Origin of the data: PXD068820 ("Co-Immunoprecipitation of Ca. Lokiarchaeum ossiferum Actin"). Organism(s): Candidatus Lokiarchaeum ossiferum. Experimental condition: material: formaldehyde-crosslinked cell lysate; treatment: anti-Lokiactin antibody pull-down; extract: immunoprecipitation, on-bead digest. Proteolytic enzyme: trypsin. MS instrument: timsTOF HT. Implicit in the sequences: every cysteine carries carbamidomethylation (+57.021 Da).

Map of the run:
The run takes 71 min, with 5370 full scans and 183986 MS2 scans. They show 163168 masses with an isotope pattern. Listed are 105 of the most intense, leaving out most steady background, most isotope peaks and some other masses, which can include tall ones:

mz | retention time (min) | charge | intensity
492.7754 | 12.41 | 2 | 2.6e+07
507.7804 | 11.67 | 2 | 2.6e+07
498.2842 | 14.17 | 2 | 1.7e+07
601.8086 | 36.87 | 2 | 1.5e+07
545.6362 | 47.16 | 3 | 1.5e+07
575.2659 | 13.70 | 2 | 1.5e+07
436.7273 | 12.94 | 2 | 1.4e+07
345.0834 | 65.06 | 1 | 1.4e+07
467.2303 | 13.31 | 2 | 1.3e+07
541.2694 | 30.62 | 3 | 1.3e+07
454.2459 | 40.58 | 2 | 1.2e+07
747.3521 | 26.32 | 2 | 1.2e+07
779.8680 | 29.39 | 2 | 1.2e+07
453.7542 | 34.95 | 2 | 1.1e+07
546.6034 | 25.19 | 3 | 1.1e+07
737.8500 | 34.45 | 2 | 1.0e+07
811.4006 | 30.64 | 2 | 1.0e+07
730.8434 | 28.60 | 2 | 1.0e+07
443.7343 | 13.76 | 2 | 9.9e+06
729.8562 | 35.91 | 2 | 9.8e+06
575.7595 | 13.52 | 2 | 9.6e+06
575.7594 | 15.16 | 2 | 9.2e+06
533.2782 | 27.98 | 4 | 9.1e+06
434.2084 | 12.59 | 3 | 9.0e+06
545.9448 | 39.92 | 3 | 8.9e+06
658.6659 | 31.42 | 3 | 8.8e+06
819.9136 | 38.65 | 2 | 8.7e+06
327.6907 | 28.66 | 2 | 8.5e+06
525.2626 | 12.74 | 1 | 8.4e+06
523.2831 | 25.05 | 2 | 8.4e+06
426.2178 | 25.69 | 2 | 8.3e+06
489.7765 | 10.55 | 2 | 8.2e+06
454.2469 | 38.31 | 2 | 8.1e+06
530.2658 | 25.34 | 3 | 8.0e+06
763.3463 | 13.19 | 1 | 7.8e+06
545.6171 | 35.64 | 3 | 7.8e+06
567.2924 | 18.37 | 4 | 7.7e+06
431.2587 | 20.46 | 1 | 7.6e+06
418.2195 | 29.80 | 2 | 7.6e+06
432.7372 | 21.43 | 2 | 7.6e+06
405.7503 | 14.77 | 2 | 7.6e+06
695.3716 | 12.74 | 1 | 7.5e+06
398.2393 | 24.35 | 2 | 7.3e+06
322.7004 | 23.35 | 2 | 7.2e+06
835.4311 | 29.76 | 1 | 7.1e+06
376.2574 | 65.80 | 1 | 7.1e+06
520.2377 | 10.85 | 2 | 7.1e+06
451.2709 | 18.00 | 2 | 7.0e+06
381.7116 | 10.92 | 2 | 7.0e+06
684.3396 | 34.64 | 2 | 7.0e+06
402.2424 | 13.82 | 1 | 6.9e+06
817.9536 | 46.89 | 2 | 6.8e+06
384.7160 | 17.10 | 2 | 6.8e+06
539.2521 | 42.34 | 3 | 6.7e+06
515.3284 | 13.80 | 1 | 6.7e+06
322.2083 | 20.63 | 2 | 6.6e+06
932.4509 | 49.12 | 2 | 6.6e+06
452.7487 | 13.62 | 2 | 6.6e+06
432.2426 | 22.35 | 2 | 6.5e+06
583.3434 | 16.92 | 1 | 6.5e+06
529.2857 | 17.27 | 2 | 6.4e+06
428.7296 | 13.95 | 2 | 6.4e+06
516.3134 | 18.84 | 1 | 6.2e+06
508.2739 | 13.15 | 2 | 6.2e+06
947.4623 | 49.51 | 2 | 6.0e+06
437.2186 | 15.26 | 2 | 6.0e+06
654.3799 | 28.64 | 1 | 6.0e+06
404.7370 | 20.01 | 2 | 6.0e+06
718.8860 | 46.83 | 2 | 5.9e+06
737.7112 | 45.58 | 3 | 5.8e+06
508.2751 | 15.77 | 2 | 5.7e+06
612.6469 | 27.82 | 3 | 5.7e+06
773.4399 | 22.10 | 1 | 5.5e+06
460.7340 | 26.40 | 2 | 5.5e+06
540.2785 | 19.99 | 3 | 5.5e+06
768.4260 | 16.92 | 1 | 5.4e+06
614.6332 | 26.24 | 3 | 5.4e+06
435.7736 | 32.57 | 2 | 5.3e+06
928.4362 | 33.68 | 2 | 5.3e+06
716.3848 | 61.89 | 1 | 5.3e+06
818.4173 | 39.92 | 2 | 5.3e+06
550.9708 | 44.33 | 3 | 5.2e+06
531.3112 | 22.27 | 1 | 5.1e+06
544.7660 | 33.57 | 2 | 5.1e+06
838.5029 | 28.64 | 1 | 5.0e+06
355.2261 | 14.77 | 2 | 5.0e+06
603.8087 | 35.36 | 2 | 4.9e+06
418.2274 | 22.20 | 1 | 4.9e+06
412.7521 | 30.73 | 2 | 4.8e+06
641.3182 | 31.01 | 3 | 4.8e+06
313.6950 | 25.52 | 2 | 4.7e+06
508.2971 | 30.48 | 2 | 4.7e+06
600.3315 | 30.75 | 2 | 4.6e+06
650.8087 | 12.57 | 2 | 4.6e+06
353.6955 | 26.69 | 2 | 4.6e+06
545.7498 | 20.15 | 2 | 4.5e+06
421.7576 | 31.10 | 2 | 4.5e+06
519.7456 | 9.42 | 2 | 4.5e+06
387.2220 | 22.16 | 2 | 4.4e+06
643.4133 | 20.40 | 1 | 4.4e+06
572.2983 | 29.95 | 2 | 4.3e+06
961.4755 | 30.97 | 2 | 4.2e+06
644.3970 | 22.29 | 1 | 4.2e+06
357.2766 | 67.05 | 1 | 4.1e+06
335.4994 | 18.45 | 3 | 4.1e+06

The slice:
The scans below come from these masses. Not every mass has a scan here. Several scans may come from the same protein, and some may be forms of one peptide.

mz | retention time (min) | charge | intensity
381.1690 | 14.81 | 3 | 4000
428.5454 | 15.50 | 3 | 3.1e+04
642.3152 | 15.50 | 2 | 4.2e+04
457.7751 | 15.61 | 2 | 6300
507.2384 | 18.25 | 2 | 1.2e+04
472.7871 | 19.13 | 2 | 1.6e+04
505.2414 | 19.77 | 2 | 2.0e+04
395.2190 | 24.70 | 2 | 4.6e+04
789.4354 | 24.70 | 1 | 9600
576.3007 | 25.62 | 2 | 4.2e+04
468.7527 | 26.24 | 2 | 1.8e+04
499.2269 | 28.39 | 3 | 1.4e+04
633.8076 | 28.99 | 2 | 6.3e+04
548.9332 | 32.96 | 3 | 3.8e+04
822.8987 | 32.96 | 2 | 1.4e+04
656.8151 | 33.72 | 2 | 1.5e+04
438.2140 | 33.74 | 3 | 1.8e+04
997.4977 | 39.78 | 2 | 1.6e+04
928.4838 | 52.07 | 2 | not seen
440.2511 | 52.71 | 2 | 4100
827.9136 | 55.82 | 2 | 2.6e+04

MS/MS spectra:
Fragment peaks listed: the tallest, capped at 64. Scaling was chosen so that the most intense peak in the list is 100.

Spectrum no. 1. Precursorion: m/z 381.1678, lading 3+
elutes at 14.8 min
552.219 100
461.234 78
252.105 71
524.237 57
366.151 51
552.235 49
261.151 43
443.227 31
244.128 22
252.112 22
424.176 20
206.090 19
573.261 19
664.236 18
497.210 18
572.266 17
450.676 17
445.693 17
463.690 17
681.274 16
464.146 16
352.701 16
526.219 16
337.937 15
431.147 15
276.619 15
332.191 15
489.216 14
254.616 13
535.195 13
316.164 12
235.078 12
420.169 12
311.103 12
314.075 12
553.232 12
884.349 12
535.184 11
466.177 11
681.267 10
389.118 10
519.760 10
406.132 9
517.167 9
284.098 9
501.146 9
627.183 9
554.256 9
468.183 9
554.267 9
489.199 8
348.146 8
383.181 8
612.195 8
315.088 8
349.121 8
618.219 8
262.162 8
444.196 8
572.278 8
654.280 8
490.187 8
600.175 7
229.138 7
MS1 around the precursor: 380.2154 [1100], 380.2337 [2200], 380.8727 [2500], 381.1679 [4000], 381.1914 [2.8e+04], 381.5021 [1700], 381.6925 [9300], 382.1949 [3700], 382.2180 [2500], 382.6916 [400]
Top candidate: NHNWEEANK, very likely
Protein: Tetratricopeptide repeat protein (NEF87_002794, A0ABY6HSM3)
Explained peaks: 235.078 [b2-NH3] | 244.128 [y2-NH3] | 252.112 [b2] | 261.151 [y2] | 276.619 [b4^2] | 332.191 [y3] | 348.146 [b3-H2O] | 349.121 [b3-NH3] | 366.151 [b3] | 443.227 [y4-H2O] | 461.234 [y4] | 489.199 [b8-H2O^2] | 524.237 [a4] | 535.195 [b4-NH3] | 552.235 [b4] | 572.266 [y5-H2O] | 573.261 [y5-NH3] | 664.236 [b5-NH3] | 681.274 [b5]

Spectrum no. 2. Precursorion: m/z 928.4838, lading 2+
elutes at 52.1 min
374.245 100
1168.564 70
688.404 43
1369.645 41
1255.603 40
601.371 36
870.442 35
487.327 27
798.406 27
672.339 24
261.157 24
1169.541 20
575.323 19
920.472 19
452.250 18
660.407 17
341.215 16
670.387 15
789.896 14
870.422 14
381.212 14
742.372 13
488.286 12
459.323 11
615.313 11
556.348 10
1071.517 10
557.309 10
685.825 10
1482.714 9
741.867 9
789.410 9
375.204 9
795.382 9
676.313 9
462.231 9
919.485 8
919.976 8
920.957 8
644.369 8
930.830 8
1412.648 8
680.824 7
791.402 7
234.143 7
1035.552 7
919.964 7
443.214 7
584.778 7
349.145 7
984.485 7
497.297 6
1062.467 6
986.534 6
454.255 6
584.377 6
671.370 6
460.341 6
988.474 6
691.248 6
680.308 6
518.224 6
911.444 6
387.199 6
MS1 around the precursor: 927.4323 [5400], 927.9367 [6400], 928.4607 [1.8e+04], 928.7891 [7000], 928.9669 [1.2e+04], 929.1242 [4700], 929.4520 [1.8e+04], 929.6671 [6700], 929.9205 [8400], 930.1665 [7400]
Top candidate: FILINSPSNPTGYAFSK, near certain
Protein: Aromatic-amino-acid aminotransferase 2 (NEF87_002444, A0ABY6HUD6)
Explained peaks: 234.143 [y2] | 261.157 [b2] | 374.245 [b3] | 381.212 [y3] | 452.250 [y4] | 487.327 [b4] | 584.778 [y11^2] | 601.371 [b5] | 615.313 [y5] | 660.407 [a6] | 670.387 [b6-H2O] | 671.370 [b6-NH3] | 672.339 [y6] | 676.313 [y13-H2O^2] | 688.404 [b6] | 741.867 [y14^2] | 742.372 [y14^2+i] | 789.410 [y15-H2O^2] | 789.896 [y15-NH3^2] | 798.406 [y15^2] | 870.442 [y8] | 919.485 [precursor-H2O^2] | 919.976 [precursor-NH3^2] | 984.485 [y9] | 986.534 [b9] | 1071.517 [y10] | 1168.564 [y11] | 1255.603 [y12] | 1369.645 [y13] | 1482.714 [y14]

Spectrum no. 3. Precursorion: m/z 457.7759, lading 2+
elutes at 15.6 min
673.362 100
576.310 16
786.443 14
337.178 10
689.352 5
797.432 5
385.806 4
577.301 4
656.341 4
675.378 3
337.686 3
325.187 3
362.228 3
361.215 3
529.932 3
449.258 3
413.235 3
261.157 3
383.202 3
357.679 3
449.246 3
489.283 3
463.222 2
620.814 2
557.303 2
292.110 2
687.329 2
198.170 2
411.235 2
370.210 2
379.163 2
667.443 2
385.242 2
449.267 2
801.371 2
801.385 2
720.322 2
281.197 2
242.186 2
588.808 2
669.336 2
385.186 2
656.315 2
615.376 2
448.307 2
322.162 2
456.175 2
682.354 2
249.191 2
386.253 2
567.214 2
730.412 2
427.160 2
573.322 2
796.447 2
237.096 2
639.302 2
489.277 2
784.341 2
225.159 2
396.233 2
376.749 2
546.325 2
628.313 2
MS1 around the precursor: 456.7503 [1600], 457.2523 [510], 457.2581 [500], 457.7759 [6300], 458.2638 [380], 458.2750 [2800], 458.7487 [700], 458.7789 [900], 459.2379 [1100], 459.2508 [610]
Top candidate: KLPSQSVR, near certain
Protein: DUF4129 domain-containing protein (NEF87_004458, A0ABY6HXB7)
Explained peaks: 225.159 [b2-NH3] | 242.186 [b2] | 361.215 [y3] | 449.258 [precursor-NH3^2] | 489.277 [y4] | 576.310 [y5] | 656.341 [y6-NH3] | 673.362 [y6] | 786.443 [y7]

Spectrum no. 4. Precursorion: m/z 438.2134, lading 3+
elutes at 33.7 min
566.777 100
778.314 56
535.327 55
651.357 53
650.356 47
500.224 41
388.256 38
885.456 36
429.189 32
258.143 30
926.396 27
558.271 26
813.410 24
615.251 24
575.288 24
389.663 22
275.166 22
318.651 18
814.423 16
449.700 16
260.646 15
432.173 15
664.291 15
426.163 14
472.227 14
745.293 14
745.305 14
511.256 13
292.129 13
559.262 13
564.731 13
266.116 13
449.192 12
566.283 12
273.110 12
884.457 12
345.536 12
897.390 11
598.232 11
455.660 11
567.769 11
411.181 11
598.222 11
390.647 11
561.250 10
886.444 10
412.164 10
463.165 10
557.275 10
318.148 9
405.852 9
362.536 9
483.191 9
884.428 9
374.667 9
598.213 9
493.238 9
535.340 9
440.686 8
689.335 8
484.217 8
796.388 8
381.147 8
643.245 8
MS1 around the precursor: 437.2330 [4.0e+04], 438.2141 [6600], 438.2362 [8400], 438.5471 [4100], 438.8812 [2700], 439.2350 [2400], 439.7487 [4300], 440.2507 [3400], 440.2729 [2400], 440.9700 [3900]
Top candidate: YQHAYDFLQK, near certain
Protein: Tetratricopeptide repeat protein (NEF87_002794, A0ABY6HSM3)
Explained peaks: 258.143 [y2-NH3] | 275.166 [y2] | 292.129 [b2] | 381.147 [b6-NH3^2] | 388.256 [y3] | 389.663 [b6^2] | 411.181 [b3-H2O] | 412.164 [b3-NH3] | 426.163 [int. YDF] | 429.189 [b3] | 472.227 [a4] | 483.191 [b4-NH3] | 500.224 [b4] | 511.256 [y8^2] | 535.327 [y4] | 566.283 [y9-H2O^2] | 566.777 [y9-NH3^2] | 575.288 [y9^2] | 650.356 [y5] | 778.314 [b6] | 796.388 [y6-NH3] | 813.410 [y6] | 884.457 [y7]

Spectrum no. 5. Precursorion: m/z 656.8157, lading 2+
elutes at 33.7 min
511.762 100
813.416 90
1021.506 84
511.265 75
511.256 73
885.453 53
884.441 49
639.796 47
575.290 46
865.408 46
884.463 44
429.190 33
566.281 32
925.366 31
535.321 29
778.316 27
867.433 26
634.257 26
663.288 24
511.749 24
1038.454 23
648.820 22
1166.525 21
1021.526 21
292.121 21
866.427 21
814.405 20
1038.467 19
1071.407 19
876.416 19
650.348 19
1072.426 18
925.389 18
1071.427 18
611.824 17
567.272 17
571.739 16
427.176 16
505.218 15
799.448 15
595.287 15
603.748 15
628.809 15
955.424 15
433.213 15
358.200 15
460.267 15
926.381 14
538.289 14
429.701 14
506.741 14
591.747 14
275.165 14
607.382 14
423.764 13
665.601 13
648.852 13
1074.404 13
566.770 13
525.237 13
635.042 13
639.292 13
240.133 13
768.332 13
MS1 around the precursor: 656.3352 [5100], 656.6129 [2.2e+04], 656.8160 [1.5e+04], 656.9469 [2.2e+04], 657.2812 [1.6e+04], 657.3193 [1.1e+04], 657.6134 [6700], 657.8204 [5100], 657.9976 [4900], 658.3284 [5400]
Same neutral mass as scan 4, at another charge and at about the same time. The peaks in common include scan 4's b3, b6, y4, y5, y6, y7, y8^2 and y9^2.
Top candidate: YQHAYDFLQK, near certain
Protein: Tetratricopeptide repeat protein (NEF87_002794, A0ABY6HSM3)
Explained peaks: 429.190 [b3] | 511.256 [y8^2] | 535.321 [y4] | 566.281 [y9-H2O^2] | 566.770 [y9-NH3^2] | 567.272 [y9-NH3^2+i] | 575.290 [y9^2] | 650.348 [y5] | 663.288 [b5] | 778.316 [b6] | 813.416 [y6] | 866.427 [y7-H2O] | 867.433 [y7-NH3] | 884.441 [y7] | 925.389 [b7] | 1021.506 [y8] | 1038.467 [b8] | 1166.525 [b9]

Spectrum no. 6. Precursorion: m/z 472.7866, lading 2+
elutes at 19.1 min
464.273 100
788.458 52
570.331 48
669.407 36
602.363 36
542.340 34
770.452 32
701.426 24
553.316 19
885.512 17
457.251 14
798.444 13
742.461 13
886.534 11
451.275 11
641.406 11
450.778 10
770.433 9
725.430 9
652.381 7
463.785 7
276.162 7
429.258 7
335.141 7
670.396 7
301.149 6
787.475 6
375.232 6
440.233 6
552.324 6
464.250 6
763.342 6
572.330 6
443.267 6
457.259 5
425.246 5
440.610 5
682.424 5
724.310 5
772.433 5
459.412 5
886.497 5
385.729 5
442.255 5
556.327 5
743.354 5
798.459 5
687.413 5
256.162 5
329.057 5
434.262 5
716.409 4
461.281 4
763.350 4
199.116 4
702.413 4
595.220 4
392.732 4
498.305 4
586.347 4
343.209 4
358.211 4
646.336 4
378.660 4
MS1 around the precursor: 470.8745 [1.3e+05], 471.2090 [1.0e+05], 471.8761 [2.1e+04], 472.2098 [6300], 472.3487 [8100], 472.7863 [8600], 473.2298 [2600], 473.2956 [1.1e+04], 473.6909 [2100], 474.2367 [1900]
Top candidate: RSVNIVTR, near certain
Protein: Tetratricopeptide repeat protein (NEF87_002794, A0ABY6HSM3)
Explained peaks: 276.162 [y2] | 301.149 [int. SVN] | 343.209 [b3] | 358.211 [y3-NH3] | 375.232 [y3] | 385.729 [b7^2] | 429.258 [a4] | 440.233 [b4-NH3] | 457.251 [b4] | 463.785 [precursor-H2O^2] | 464.273 [precursor-NH3^2] | 542.340 [a5] | 552.324 [b5-H2O] | 553.316 [b5-NH3] | 570.331 [b5] | 602.363 [y5] | 641.406 [a6] | 652.381 [b6-NH3] | 669.407 [b6] | 701.426 [y6] | 770.452 [b7] | 788.458 [y7]

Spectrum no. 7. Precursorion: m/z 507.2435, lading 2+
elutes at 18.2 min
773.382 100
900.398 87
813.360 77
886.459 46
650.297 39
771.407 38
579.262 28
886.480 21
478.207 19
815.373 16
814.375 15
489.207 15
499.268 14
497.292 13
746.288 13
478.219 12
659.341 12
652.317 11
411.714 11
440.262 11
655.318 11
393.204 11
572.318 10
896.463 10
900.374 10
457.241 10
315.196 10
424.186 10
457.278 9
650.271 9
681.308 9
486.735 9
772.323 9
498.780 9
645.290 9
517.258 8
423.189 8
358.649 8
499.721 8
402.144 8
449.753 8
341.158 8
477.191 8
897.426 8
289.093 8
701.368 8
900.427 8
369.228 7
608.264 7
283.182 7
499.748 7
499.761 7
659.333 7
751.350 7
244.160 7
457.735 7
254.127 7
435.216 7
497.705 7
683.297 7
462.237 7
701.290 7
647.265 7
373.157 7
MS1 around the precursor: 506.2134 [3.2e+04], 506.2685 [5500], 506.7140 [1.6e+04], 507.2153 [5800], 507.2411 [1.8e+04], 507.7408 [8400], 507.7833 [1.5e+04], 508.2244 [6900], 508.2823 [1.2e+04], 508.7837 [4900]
Top candidate: ISYATSDEK, near certain
Protein: Aromatic-amino-acid aminotransferase 2 (NEF87_002444, A0ABY6HUD6)
Explained peaks: 423.189 [int. SYAT] | 435.216 [b4] | 478.219 [y4] | 579.262 [y5] | 650.297 [y6] | 813.360 [y7] | 900.398 [y8]

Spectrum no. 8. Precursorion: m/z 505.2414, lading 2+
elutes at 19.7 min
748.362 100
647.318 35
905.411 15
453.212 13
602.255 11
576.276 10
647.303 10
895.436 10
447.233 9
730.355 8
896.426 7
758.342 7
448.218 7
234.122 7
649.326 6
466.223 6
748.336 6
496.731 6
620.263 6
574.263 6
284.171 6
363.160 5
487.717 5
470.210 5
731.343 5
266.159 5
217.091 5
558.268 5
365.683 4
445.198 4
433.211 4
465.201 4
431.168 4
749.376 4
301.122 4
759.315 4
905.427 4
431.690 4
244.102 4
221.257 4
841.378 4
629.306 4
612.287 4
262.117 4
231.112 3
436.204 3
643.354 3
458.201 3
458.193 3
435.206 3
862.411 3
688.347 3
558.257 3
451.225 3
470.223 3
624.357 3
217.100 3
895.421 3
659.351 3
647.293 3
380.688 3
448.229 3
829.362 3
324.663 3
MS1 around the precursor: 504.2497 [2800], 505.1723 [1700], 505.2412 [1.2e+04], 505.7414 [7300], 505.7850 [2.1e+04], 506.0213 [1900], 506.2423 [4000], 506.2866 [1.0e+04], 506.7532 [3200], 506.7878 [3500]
Top candidate: NFTAEYHK, near certain
Protein: Tetratricopeptide repeat protein (NEF87_002794, A0ABY6HSM3)
Explained peaks: 234.122 [a2] | 262.117 [b2] | 266.159 [y2-H2O] | 284.171 [y2] | 363.160 [b3] | 365.683 [y6-H2O^2] | 447.233 [y3] | 448.218 [y7^2] | 496.731 [precursor-NH3^2] | 558.268 [y4-H2O] | 576.276 [y4] | 629.306 [y5-H2O] | 647.318 [y5] | 730.355 [y6-H2O] | 731.343 [y6-NH3] | 748.362 [y6] | 895.436 [y7]

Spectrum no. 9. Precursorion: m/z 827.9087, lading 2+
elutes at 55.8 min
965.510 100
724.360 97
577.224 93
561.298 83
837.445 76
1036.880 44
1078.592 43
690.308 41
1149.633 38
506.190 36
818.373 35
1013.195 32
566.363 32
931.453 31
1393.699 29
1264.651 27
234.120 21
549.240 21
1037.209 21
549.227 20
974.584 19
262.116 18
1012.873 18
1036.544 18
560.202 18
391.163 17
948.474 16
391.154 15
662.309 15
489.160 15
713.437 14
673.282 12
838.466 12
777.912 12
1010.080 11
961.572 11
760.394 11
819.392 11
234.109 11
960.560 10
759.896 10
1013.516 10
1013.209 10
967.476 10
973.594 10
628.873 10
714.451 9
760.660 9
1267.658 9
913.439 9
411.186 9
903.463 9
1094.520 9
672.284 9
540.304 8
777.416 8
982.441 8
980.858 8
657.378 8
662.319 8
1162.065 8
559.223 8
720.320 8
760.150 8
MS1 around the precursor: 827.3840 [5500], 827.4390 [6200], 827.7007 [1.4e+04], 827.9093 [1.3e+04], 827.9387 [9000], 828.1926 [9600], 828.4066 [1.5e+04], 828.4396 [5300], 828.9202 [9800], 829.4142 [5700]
Top candidate: NFEDAIQLYSEAVR, near certain
Protein: Tetratricopeptide repeat protein (NEF87_002794, A0ABY6HSM3)
Explained peaks: 234.120 [a2] | 262.116 [b2] | 391.163 [b3] | 489.160 [b4-NH3] | 506.190 [b4] | 559.223 [b5-H2O] | 560.202 [b5-NH3] | 561.298 [y5] | 577.224 [b5] | 662.319 [a6] | 673.282 [b6-NH3] | 690.308 [b6] | 724.360 [y6] | 818.373 [b7] | 819.392 [precursor-NH3^2] | 837.445 [y7] | 903.463 [a8] | 913.439 [b8-H2O] | 931.453 [b8] | 948.474 [y8-NH3] | 965.510 [y8] | 1078.592 [y9] | 1094.520 [b9] | 1149.633 [y10] | 1264.651 [y11] | 1393.699 [y12]

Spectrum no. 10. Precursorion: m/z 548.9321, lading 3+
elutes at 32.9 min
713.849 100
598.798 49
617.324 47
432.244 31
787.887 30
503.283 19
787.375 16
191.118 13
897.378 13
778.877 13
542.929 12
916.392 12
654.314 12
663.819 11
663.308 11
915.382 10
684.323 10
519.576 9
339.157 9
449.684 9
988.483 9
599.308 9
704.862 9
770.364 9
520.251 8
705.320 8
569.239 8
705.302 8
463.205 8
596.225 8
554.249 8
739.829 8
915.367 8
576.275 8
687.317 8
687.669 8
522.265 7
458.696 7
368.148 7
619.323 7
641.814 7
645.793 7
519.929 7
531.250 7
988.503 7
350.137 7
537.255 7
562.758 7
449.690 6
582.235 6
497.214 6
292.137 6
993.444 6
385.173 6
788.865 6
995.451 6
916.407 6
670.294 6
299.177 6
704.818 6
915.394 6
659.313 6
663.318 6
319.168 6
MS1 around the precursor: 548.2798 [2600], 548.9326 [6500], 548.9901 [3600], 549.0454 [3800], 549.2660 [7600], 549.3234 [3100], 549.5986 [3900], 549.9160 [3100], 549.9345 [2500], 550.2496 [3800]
Top candidate: AFTEHAEEINALGDK, near certain
Protein: Tetratricopeptide repeat protein (NEF87_002794, A0ABY6HSM3)
Explained peaks: 191.118 [a2] | 432.244 [y4] | 503.283 [y5] | 542.929 [precursor-H2O^3] | 562.758 [b10-H2O^2] | 598.798 [y11^2] | 599.308 [y6-H2O] | 617.324 [y6] | 654.314 [y12-H2O^2] | 663.318 [y12^2] | 663.819 [b12^2] | 705.320 [y13-NH3^2] | 713.849 [y13^2] | 787.375 [y14^2] | 897.378 [b8-H2O] | 915.382 [b8] | 988.503 [y9]

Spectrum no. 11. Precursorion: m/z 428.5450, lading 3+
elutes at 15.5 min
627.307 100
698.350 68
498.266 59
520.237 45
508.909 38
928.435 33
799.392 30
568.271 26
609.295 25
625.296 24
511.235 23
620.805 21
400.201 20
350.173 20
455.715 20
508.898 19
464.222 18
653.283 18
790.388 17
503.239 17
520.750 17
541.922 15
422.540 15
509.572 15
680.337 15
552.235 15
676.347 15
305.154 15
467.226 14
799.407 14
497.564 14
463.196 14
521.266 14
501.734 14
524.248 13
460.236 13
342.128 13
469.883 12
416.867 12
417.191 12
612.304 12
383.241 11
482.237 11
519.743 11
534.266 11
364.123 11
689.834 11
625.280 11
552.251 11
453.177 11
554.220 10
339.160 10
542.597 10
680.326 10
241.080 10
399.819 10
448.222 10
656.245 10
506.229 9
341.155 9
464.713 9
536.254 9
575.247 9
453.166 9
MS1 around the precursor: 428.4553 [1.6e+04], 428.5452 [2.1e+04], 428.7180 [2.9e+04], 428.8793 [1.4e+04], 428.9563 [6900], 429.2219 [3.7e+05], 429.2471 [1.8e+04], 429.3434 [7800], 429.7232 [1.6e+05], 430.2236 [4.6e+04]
Top candidate: QVQETAEDHVK, near certain
Protein: Tetratricopeptide repeat protein (NEF87_002794, A0ABY6HSM3)
Explained peaks: 305.154 [y5-H2O^2] | 339.160 [b3-NH3] | 383.241 [y3] | 400.201 [y7^2] | 422.540 [precursor-H2O^3] | 455.715 [y8-H2O^2] | 464.713 [y8^2] | 467.226 [b4-H2O] | 498.266 [y4] | 519.743 [y9-H2O^2] | 520.237 [y9-NH3^2] | 568.271 [b5-H2O] | 609.295 [y5-H2O] | 627.307 [y5] | 680.337 [y6-H2O] | 698.350 [y6] | 799.392 [y7] | 928.435 [y8]

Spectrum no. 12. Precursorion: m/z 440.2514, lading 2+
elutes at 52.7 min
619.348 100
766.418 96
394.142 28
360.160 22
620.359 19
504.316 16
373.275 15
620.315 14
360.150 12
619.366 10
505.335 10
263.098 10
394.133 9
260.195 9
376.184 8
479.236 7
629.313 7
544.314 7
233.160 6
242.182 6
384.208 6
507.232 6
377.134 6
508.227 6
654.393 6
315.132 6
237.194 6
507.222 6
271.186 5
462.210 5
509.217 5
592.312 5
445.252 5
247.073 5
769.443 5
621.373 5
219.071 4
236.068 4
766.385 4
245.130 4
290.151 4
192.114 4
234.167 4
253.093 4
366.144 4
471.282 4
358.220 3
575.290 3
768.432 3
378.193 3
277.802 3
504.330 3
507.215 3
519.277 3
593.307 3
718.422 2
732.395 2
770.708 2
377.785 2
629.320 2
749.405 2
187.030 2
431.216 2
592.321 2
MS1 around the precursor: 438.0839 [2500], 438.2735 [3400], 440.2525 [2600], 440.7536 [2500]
Top candidate: LFDMLLK, very likely
Protein: Aromatic-amino-acid aminotransferase 2 (NEF87_002444, A0ABY6HUD6)
Explained peaks: 233.160 [a2] | 245.130 [int. ML] | 247.073 [int. DM] | 260.195 [y2] | 360.160 [int. DML] | 373.275 [y3] | 376.184 [b3] | 394.142 [int. FDM] | 504.316 [y4] | 507.222 [int. FDML] | 507.232 [b4] | 592.312 [a5] | 619.348 [y5] | 620.315 [b5] | 749.405 [y6-NH3] | 766.418 [y6]

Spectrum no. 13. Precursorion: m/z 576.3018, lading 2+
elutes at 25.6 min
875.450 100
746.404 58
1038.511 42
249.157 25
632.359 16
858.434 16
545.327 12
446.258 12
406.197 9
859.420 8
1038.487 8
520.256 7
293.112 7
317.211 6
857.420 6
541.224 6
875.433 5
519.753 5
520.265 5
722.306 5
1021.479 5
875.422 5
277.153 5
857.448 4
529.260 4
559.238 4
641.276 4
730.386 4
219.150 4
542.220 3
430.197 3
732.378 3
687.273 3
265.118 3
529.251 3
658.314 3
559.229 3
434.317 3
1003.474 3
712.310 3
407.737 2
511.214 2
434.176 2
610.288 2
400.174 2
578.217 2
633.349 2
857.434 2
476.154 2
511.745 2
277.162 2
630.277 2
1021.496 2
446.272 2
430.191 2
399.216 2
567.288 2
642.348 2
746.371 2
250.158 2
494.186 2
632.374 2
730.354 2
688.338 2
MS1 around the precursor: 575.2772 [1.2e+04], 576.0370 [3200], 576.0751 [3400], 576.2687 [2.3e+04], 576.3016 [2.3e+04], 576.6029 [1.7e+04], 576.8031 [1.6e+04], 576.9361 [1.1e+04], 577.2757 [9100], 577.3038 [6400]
Top candidate: IYENSVEVAK, near certain
Protein: Tetratricopeptide repeat protein (NEF87_002794, A0ABY6HSM3)
Explained peaks: 249.157 [a2] | 265.118 [int. YE-CO] | 277.153 [b2] | 293.112 [int. YE] | 406.197 [b3] | 430.191 [int. ENSV] | 446.258 [y4] | 494.186 [int. YENS] | 519.753 [y9^2] | 545.327 [y5] | 567.288 [precursor-H2O^2] | 632.359 [y6] | 688.338 [b6-H2O] | 746.404 [y7] | 857.434 [y8-H2O] | 875.450 [y8] | 1021.479 [y9-NH3] | 1038.511 [y9]

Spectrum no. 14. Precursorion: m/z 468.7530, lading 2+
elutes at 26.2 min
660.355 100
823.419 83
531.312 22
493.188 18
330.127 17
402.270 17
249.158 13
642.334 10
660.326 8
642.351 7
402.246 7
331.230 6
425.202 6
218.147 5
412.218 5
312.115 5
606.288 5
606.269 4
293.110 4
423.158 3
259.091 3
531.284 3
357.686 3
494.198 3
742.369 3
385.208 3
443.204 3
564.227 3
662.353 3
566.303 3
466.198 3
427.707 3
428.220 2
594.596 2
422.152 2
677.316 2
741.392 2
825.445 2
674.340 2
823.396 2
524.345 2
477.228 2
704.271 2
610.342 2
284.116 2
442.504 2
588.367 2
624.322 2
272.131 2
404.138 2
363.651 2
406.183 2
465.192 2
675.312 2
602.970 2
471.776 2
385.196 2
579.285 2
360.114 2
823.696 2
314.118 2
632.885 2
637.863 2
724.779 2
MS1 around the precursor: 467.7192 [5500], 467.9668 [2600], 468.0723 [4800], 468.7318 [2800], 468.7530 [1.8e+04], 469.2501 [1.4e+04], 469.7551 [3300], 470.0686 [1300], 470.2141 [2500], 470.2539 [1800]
Top candidate: LYEEAIAK, near certain
Protein: Tetratricopeptide repeat protein (NEF87_002794, A0ABY6HSM3)
Explained peaks: 218.147 [y2] | 249.158 [a2] | 259.091 [int. EE] | 293.110 [int. YE] | 330.127 [int. EEA] | 331.230 [y3] | 385.208 [int. EAIA] | 402.270 [y4] | 412.218 [y7^2] | 422.152 [int. YEE] | 493.188 [int. YEEA] | 531.312 [y5] | 606.269 [b5] | 642.351 [y6-H2O] | 660.355 [y6] | 823.419 [y7]

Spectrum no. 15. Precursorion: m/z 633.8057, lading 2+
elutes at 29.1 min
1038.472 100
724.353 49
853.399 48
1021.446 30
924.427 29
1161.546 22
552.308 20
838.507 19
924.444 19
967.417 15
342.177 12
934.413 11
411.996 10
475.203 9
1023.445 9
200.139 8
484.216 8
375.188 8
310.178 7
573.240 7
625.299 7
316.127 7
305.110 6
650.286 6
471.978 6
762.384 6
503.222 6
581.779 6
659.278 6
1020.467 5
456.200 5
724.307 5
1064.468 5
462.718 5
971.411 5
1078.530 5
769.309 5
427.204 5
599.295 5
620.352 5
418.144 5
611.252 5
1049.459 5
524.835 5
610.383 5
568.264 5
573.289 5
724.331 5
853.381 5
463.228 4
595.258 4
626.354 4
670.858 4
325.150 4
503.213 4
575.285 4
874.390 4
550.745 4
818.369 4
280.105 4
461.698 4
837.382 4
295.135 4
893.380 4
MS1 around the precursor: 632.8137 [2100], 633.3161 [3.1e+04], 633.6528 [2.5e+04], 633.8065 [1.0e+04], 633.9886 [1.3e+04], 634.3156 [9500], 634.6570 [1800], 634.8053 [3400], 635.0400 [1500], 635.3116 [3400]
Top candidate: NINAEGDELYK picked at isotope +1, near certain
Protein: Tetratricopeptide repeat protein (NEF87_002794, A0ABY6HSM3)
Explained peaks: 200.139 [a2] | 310.178 [y2] | 325.150 [b3-NH3] | 342.177 [b3] | 427.204 [y7^2] | 462.718 [y8^2] | 552.308 [y4] | 724.353 [y6] | 853.399 [y7] | 924.427 [y8] | 1020.467 [y9-H2O] | 1021.446 [y9-NH3] | 1038.472 [y9]

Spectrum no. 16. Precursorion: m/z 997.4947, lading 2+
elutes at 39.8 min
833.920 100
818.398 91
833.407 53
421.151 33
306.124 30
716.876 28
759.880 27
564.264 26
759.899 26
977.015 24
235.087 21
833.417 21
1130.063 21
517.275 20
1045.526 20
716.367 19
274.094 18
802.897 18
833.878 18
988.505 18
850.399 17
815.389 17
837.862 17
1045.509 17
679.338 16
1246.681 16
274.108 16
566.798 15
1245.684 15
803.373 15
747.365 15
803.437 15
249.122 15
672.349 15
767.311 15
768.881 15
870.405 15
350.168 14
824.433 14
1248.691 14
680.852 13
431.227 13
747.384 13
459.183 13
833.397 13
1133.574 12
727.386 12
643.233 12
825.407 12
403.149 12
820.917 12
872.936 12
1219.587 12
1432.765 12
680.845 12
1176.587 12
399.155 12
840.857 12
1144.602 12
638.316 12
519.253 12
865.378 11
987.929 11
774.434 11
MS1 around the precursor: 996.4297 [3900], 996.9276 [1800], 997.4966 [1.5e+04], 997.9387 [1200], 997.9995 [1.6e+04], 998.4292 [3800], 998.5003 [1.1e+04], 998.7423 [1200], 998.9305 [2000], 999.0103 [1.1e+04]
Top candidate: ASELYAQSVNIATEAGNQK, very likely
Protein: Tetratricopeptide repeat protein (NEF87_002794, A0ABY6HSM3)
Explained peaks: 517.275 [y5] | 564.264 [b5] | 747.365 [y7] | 818.398 [y8] | 850.399 [b8] | 988.505 [precursor-H2O^2] | 1045.509 [b10-H2O] | 1045.526 [y10] | 1144.602 [y11] | 1176.587 [b11]

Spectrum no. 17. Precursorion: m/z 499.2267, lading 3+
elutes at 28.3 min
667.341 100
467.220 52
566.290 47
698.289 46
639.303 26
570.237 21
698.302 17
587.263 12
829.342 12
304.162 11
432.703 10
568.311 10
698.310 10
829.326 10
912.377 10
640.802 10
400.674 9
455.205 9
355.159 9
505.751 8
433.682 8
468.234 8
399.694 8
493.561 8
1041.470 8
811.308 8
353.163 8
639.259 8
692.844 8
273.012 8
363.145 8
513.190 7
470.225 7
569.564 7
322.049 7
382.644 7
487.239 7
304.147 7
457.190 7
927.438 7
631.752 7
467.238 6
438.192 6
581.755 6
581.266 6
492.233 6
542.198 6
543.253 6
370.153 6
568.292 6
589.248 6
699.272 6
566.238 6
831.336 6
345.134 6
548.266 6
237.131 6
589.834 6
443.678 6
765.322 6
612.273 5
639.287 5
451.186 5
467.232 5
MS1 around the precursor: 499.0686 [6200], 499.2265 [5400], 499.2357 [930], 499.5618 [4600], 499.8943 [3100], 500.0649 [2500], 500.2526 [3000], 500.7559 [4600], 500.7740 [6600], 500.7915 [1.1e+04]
Top candidate: SMVHDQMTVYER, near certain
Protein: Tetratricopeptide repeat protein (NEF87_002794, A0ABY6HSM3)
Explained peaks: 304.162 [y2] | 399.694 [y6^2] | 455.205 [b4] | 467.220 [y3] | 493.561 [precursor-NH3^3] | 566.290 [y4] | 570.237 [b5] | 639.303 [y10^2] | 667.341 [y5] | 698.289 [b6] | 811.308 [b7-H2O] | 829.326 [b7] | 912.377 [b8-H2O] | 1041.470 [y8]

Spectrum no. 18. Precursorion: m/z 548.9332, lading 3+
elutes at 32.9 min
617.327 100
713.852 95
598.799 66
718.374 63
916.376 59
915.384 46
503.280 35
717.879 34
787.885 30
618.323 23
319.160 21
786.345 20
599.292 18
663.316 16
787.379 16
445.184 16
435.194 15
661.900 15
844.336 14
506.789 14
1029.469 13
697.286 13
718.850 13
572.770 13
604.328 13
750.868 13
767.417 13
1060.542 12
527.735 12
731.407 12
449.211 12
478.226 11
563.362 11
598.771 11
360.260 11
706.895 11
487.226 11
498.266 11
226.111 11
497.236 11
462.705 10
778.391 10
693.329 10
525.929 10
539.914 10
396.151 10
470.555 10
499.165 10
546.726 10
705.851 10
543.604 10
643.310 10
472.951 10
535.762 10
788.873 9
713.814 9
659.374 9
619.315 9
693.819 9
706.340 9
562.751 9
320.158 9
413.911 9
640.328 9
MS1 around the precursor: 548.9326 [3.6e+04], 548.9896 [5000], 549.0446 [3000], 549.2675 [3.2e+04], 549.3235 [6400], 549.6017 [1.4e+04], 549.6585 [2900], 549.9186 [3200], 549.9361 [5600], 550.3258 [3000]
The same precursor as scan 10 and at about the same time. Shared peaks include scan 10's b8, y5, y6, y11^2, y12^2, y13^2 and y14^2.
Top candidate: AFTEHAEEINALGDK, near certain
Protein: Tetratricopeptide repeat protein (NEF87_002794, A0ABY6HSM3)
Explained peaks: 319.160 [y3] | 320.158 [b3] | 449.211 [b4] | 503.280 [y5] | 562.751 [b10-H2O^2] | 598.771 [b11-NH3^2] | 598.799 [y11^2] | 617.327 [y6] | 663.316 [y12^2] | 713.852 [y13^2] | 786.345 [b7] | 787.379 [y14^2] | 787.885 [y14^2+i] | 915.384 [b8]

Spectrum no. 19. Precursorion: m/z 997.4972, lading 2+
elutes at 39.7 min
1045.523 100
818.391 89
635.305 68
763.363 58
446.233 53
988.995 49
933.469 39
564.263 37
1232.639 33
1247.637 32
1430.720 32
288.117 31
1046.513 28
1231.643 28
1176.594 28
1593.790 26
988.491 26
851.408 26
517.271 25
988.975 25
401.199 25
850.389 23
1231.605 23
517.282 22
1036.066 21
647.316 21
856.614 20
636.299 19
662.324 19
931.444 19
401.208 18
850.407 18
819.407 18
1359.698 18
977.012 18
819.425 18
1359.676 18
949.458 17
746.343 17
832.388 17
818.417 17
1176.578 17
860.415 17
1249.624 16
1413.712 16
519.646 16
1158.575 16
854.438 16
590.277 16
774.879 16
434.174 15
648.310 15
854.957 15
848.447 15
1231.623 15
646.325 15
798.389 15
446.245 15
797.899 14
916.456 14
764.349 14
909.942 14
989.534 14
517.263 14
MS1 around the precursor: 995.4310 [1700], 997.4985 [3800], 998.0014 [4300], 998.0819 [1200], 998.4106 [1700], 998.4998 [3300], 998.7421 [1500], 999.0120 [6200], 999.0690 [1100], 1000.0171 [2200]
Same precursor as scan 16 and at about the same time. The peaks in common include scan 16's b5, b8, b11, y5, y8 and y10.
Top candidate: ASELYAQSVNIATEAGNQK, near certain
Protein: Tetratricopeptide repeat protein (NEF87_002794, A0ABY6HSM3)
Explained peaks: 288.117 [b3] | 401.199 [b4] | 446.233 [y4] | 517.271 [y5] | 564.263 [b5] | 635.305 [b6] | 646.325 [y6] | 746.343 [b7-NH3] | 763.363 [b7] | 818.391 [y8] | 832.388 [b8-H2O] | 850.389 [b8] | 909.942 [y17-NH3^2] | 931.444 [b9-H2O] | 949.458 [b9] | 988.491 [precursor-H2O^2] | 988.975 [precursor-NH3^2] | 988.995 [precursor-H2O^2+i] | 1045.523 [y10] | 1158.575 [b11-H2O] | 1176.594 [b11] | 1231.623 [y12] | 1247.637 [b12] | 1359.676 [y13] | 1413.712 [y14-NH3] | 1430.720 [y14] | 1593.790 [y15]

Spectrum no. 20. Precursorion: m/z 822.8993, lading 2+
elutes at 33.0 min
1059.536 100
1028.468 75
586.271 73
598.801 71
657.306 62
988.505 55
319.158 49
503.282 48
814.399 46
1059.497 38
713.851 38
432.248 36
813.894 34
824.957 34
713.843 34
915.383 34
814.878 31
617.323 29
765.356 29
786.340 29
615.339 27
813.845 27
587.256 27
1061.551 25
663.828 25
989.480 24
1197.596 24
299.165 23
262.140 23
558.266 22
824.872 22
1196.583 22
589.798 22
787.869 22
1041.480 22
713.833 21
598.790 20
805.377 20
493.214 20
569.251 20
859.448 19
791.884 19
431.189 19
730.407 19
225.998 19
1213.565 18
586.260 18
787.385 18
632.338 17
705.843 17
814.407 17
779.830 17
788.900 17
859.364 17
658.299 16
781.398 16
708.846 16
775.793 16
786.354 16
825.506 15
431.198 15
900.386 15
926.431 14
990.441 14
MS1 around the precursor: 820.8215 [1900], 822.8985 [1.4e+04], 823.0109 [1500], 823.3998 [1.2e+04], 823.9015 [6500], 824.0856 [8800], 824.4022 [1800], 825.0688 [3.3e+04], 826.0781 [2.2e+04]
Same neutral mass as scan 18, in a different charge state and at about the same time. Recurring here: that scan's b7, b8, y3, y5, y6, y11^2, y13^2 and y14^2.
Top candidate: AFTEHAEEINALGDK, near certain
Protein: Tetratricopeptide repeat protein (NEF87_002794, A0ABY6HSM3)
Explained peaks: 262.140 [y2] | 319.158 [y3] | 431.189 [b4-H2O] | 432.248 [y4] | 503.282 [y5] | 558.266 [a5] | 586.260 [b5] | 589.798 [y11-H2O^2] | 598.801 [y11^2] | 617.323 [y6] | 657.306 [b6] | 663.828 [b12^2] | 713.843 [y13^2] | 730.407 [y7] | 786.340 [b7] | 787.385 [y14^2] | 813.894 [precursor-H2O^2] | 814.399 [precursor-NH3^2] | 859.448 [y8] | 915.383 [b8] | 988.505 [y9] | 1028.468 [b9] | 1059.536 [y10] | 1196.583 [y11] | 1197.596 [y11+i] | 1213.565 [b11]

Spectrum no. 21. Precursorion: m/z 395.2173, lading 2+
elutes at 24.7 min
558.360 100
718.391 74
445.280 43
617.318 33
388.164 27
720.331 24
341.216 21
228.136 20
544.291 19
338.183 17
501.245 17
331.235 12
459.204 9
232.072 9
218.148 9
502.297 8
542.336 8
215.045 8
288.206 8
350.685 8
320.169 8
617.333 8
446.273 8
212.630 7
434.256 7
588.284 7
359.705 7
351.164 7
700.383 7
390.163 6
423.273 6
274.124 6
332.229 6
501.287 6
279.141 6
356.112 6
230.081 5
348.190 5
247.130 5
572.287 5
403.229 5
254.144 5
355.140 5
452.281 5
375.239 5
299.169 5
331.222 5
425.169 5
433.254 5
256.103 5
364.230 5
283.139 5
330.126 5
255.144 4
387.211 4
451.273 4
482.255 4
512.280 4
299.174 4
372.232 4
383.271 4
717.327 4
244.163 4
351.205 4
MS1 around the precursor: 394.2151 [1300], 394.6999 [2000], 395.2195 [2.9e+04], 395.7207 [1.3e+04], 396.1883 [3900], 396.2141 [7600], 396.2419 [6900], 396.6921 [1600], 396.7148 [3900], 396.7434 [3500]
Top candidate: ACLNLAK, very likely
Protein: Tetratricopeptide repeat protein (NEF87_002794, A0ABY6HSM3)
Explained peaks: 218.148 [y2] | 232.072 [b2] | 299.174 [int. NLA] | 331.235 [y3] | 341.216 [int. LNL] | 359.705 [y6^2] | 388.164 [int. CLN] | 445.280 [y4] | 459.204 [b4] | 544.291 [a5] | 558.360 [y5] | 572.287 [b5] | 718.391 [y6]

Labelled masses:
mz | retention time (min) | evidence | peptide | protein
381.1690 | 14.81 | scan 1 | NHNWEEANK | Tetratricopeptide repeat protein (A0ABY6HSM3)
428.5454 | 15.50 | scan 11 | QVQETAEDHVK | Tetratricopeptide repeat protein (A0ABY6HSM3)
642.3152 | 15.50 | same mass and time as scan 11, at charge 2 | QVQETAEDHVK | Tetratricopeptide repeat protein (A0ABY6HSM3)
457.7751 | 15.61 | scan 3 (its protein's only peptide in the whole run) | KLPSQSVR | DUF4129 domain-containing protein (A0ABY6HXB7) (rests on one peptide)
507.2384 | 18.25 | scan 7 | ISYATSDEK | Aromatic-amino-acid aminotransferase 2 (A0ABY6HUD6)
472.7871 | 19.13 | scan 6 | RSVNIVTR | Tetratricopeptide repeat protein (A0ABY6HSM3)
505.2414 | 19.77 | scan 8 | NFTAEYHK | Tetratricopeptide repeat protein (A0ABY6HSM3)
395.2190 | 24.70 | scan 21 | ACLNLAK | Tetratricopeptide repeat protein (A0ABY6HSM3)
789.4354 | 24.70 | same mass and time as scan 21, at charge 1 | ACLNLAK | Tetratricopeptide repeat protein (A0ABY6HSM3)
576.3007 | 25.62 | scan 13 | IYENSVEVAK | Tetratricopeptide repeat protein (A0ABY6HSM3)
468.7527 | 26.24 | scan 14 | LYEEAIAK | Tetratricopeptide repeat protein (A0ABY6HSM3)
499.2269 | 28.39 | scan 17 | SMVHDQMTVYER | Tetratricopeptide repeat protein (A0ABY6HSM3)
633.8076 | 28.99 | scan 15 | NINAEGDELYK picked at isotope +1 | Tetratricopeptide repeat protein (A0ABY6HSM3)
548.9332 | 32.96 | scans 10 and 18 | AFTEHAEEINALGDK | Tetratricopeptide repeat protein (A0ABY6HSM3)
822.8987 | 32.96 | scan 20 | AFTEHAEEINALGDK | Tetratricopeptide repeat protein (A0ABY6HSM3)
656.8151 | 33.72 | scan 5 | YQHAYDFLQK | Tetratricopeptide repeat protein (A0ABY6HSM3)
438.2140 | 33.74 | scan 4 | YQHAYDFLQK | Tetratricopeptide repeat protein (A0ABY6HSM3)
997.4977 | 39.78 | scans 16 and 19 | ASELYAQSVNIATEAGNQK | Tetratricopeptide repeat protein (A0ABY6HSM3)
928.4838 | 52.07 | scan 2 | FILINSPSNPTGYAFSK | Aromatic-amino-acid aminotransferase 2 (A0ABY6HUD6)
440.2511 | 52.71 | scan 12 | LFDMLLK | Aromatic-amino-acid aminotransferase 2 (A0ABY6HUD6)
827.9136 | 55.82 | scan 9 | NFEDAIQLYSEAVR | Tetratricopeptide repeat protein (A0ABY6HSM3)

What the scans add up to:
- Scans 1, 4, 5, 6, 8, 9, 10, 11, 13, 14, 15, 16, 17, 18, 19, 20 and 21: 13 peptides of Tetratricopeptide repeat protein (NEF87_002794, A0ABY6HSM3). These scans cover residues 78-95, 122-141, 161-172, 189-202, 223-237, 247-265, 304-313, 361-368 and 377-402 of its 445 residues.
- Scans 2, 7 and 12: 3 peptides of Aromatic-amino-acid aminotransferase 2 (NEF87_002444, A0ABY6HUD6). These scans cover residues 19-25, 163-179 and 363-371 of its 389 residues.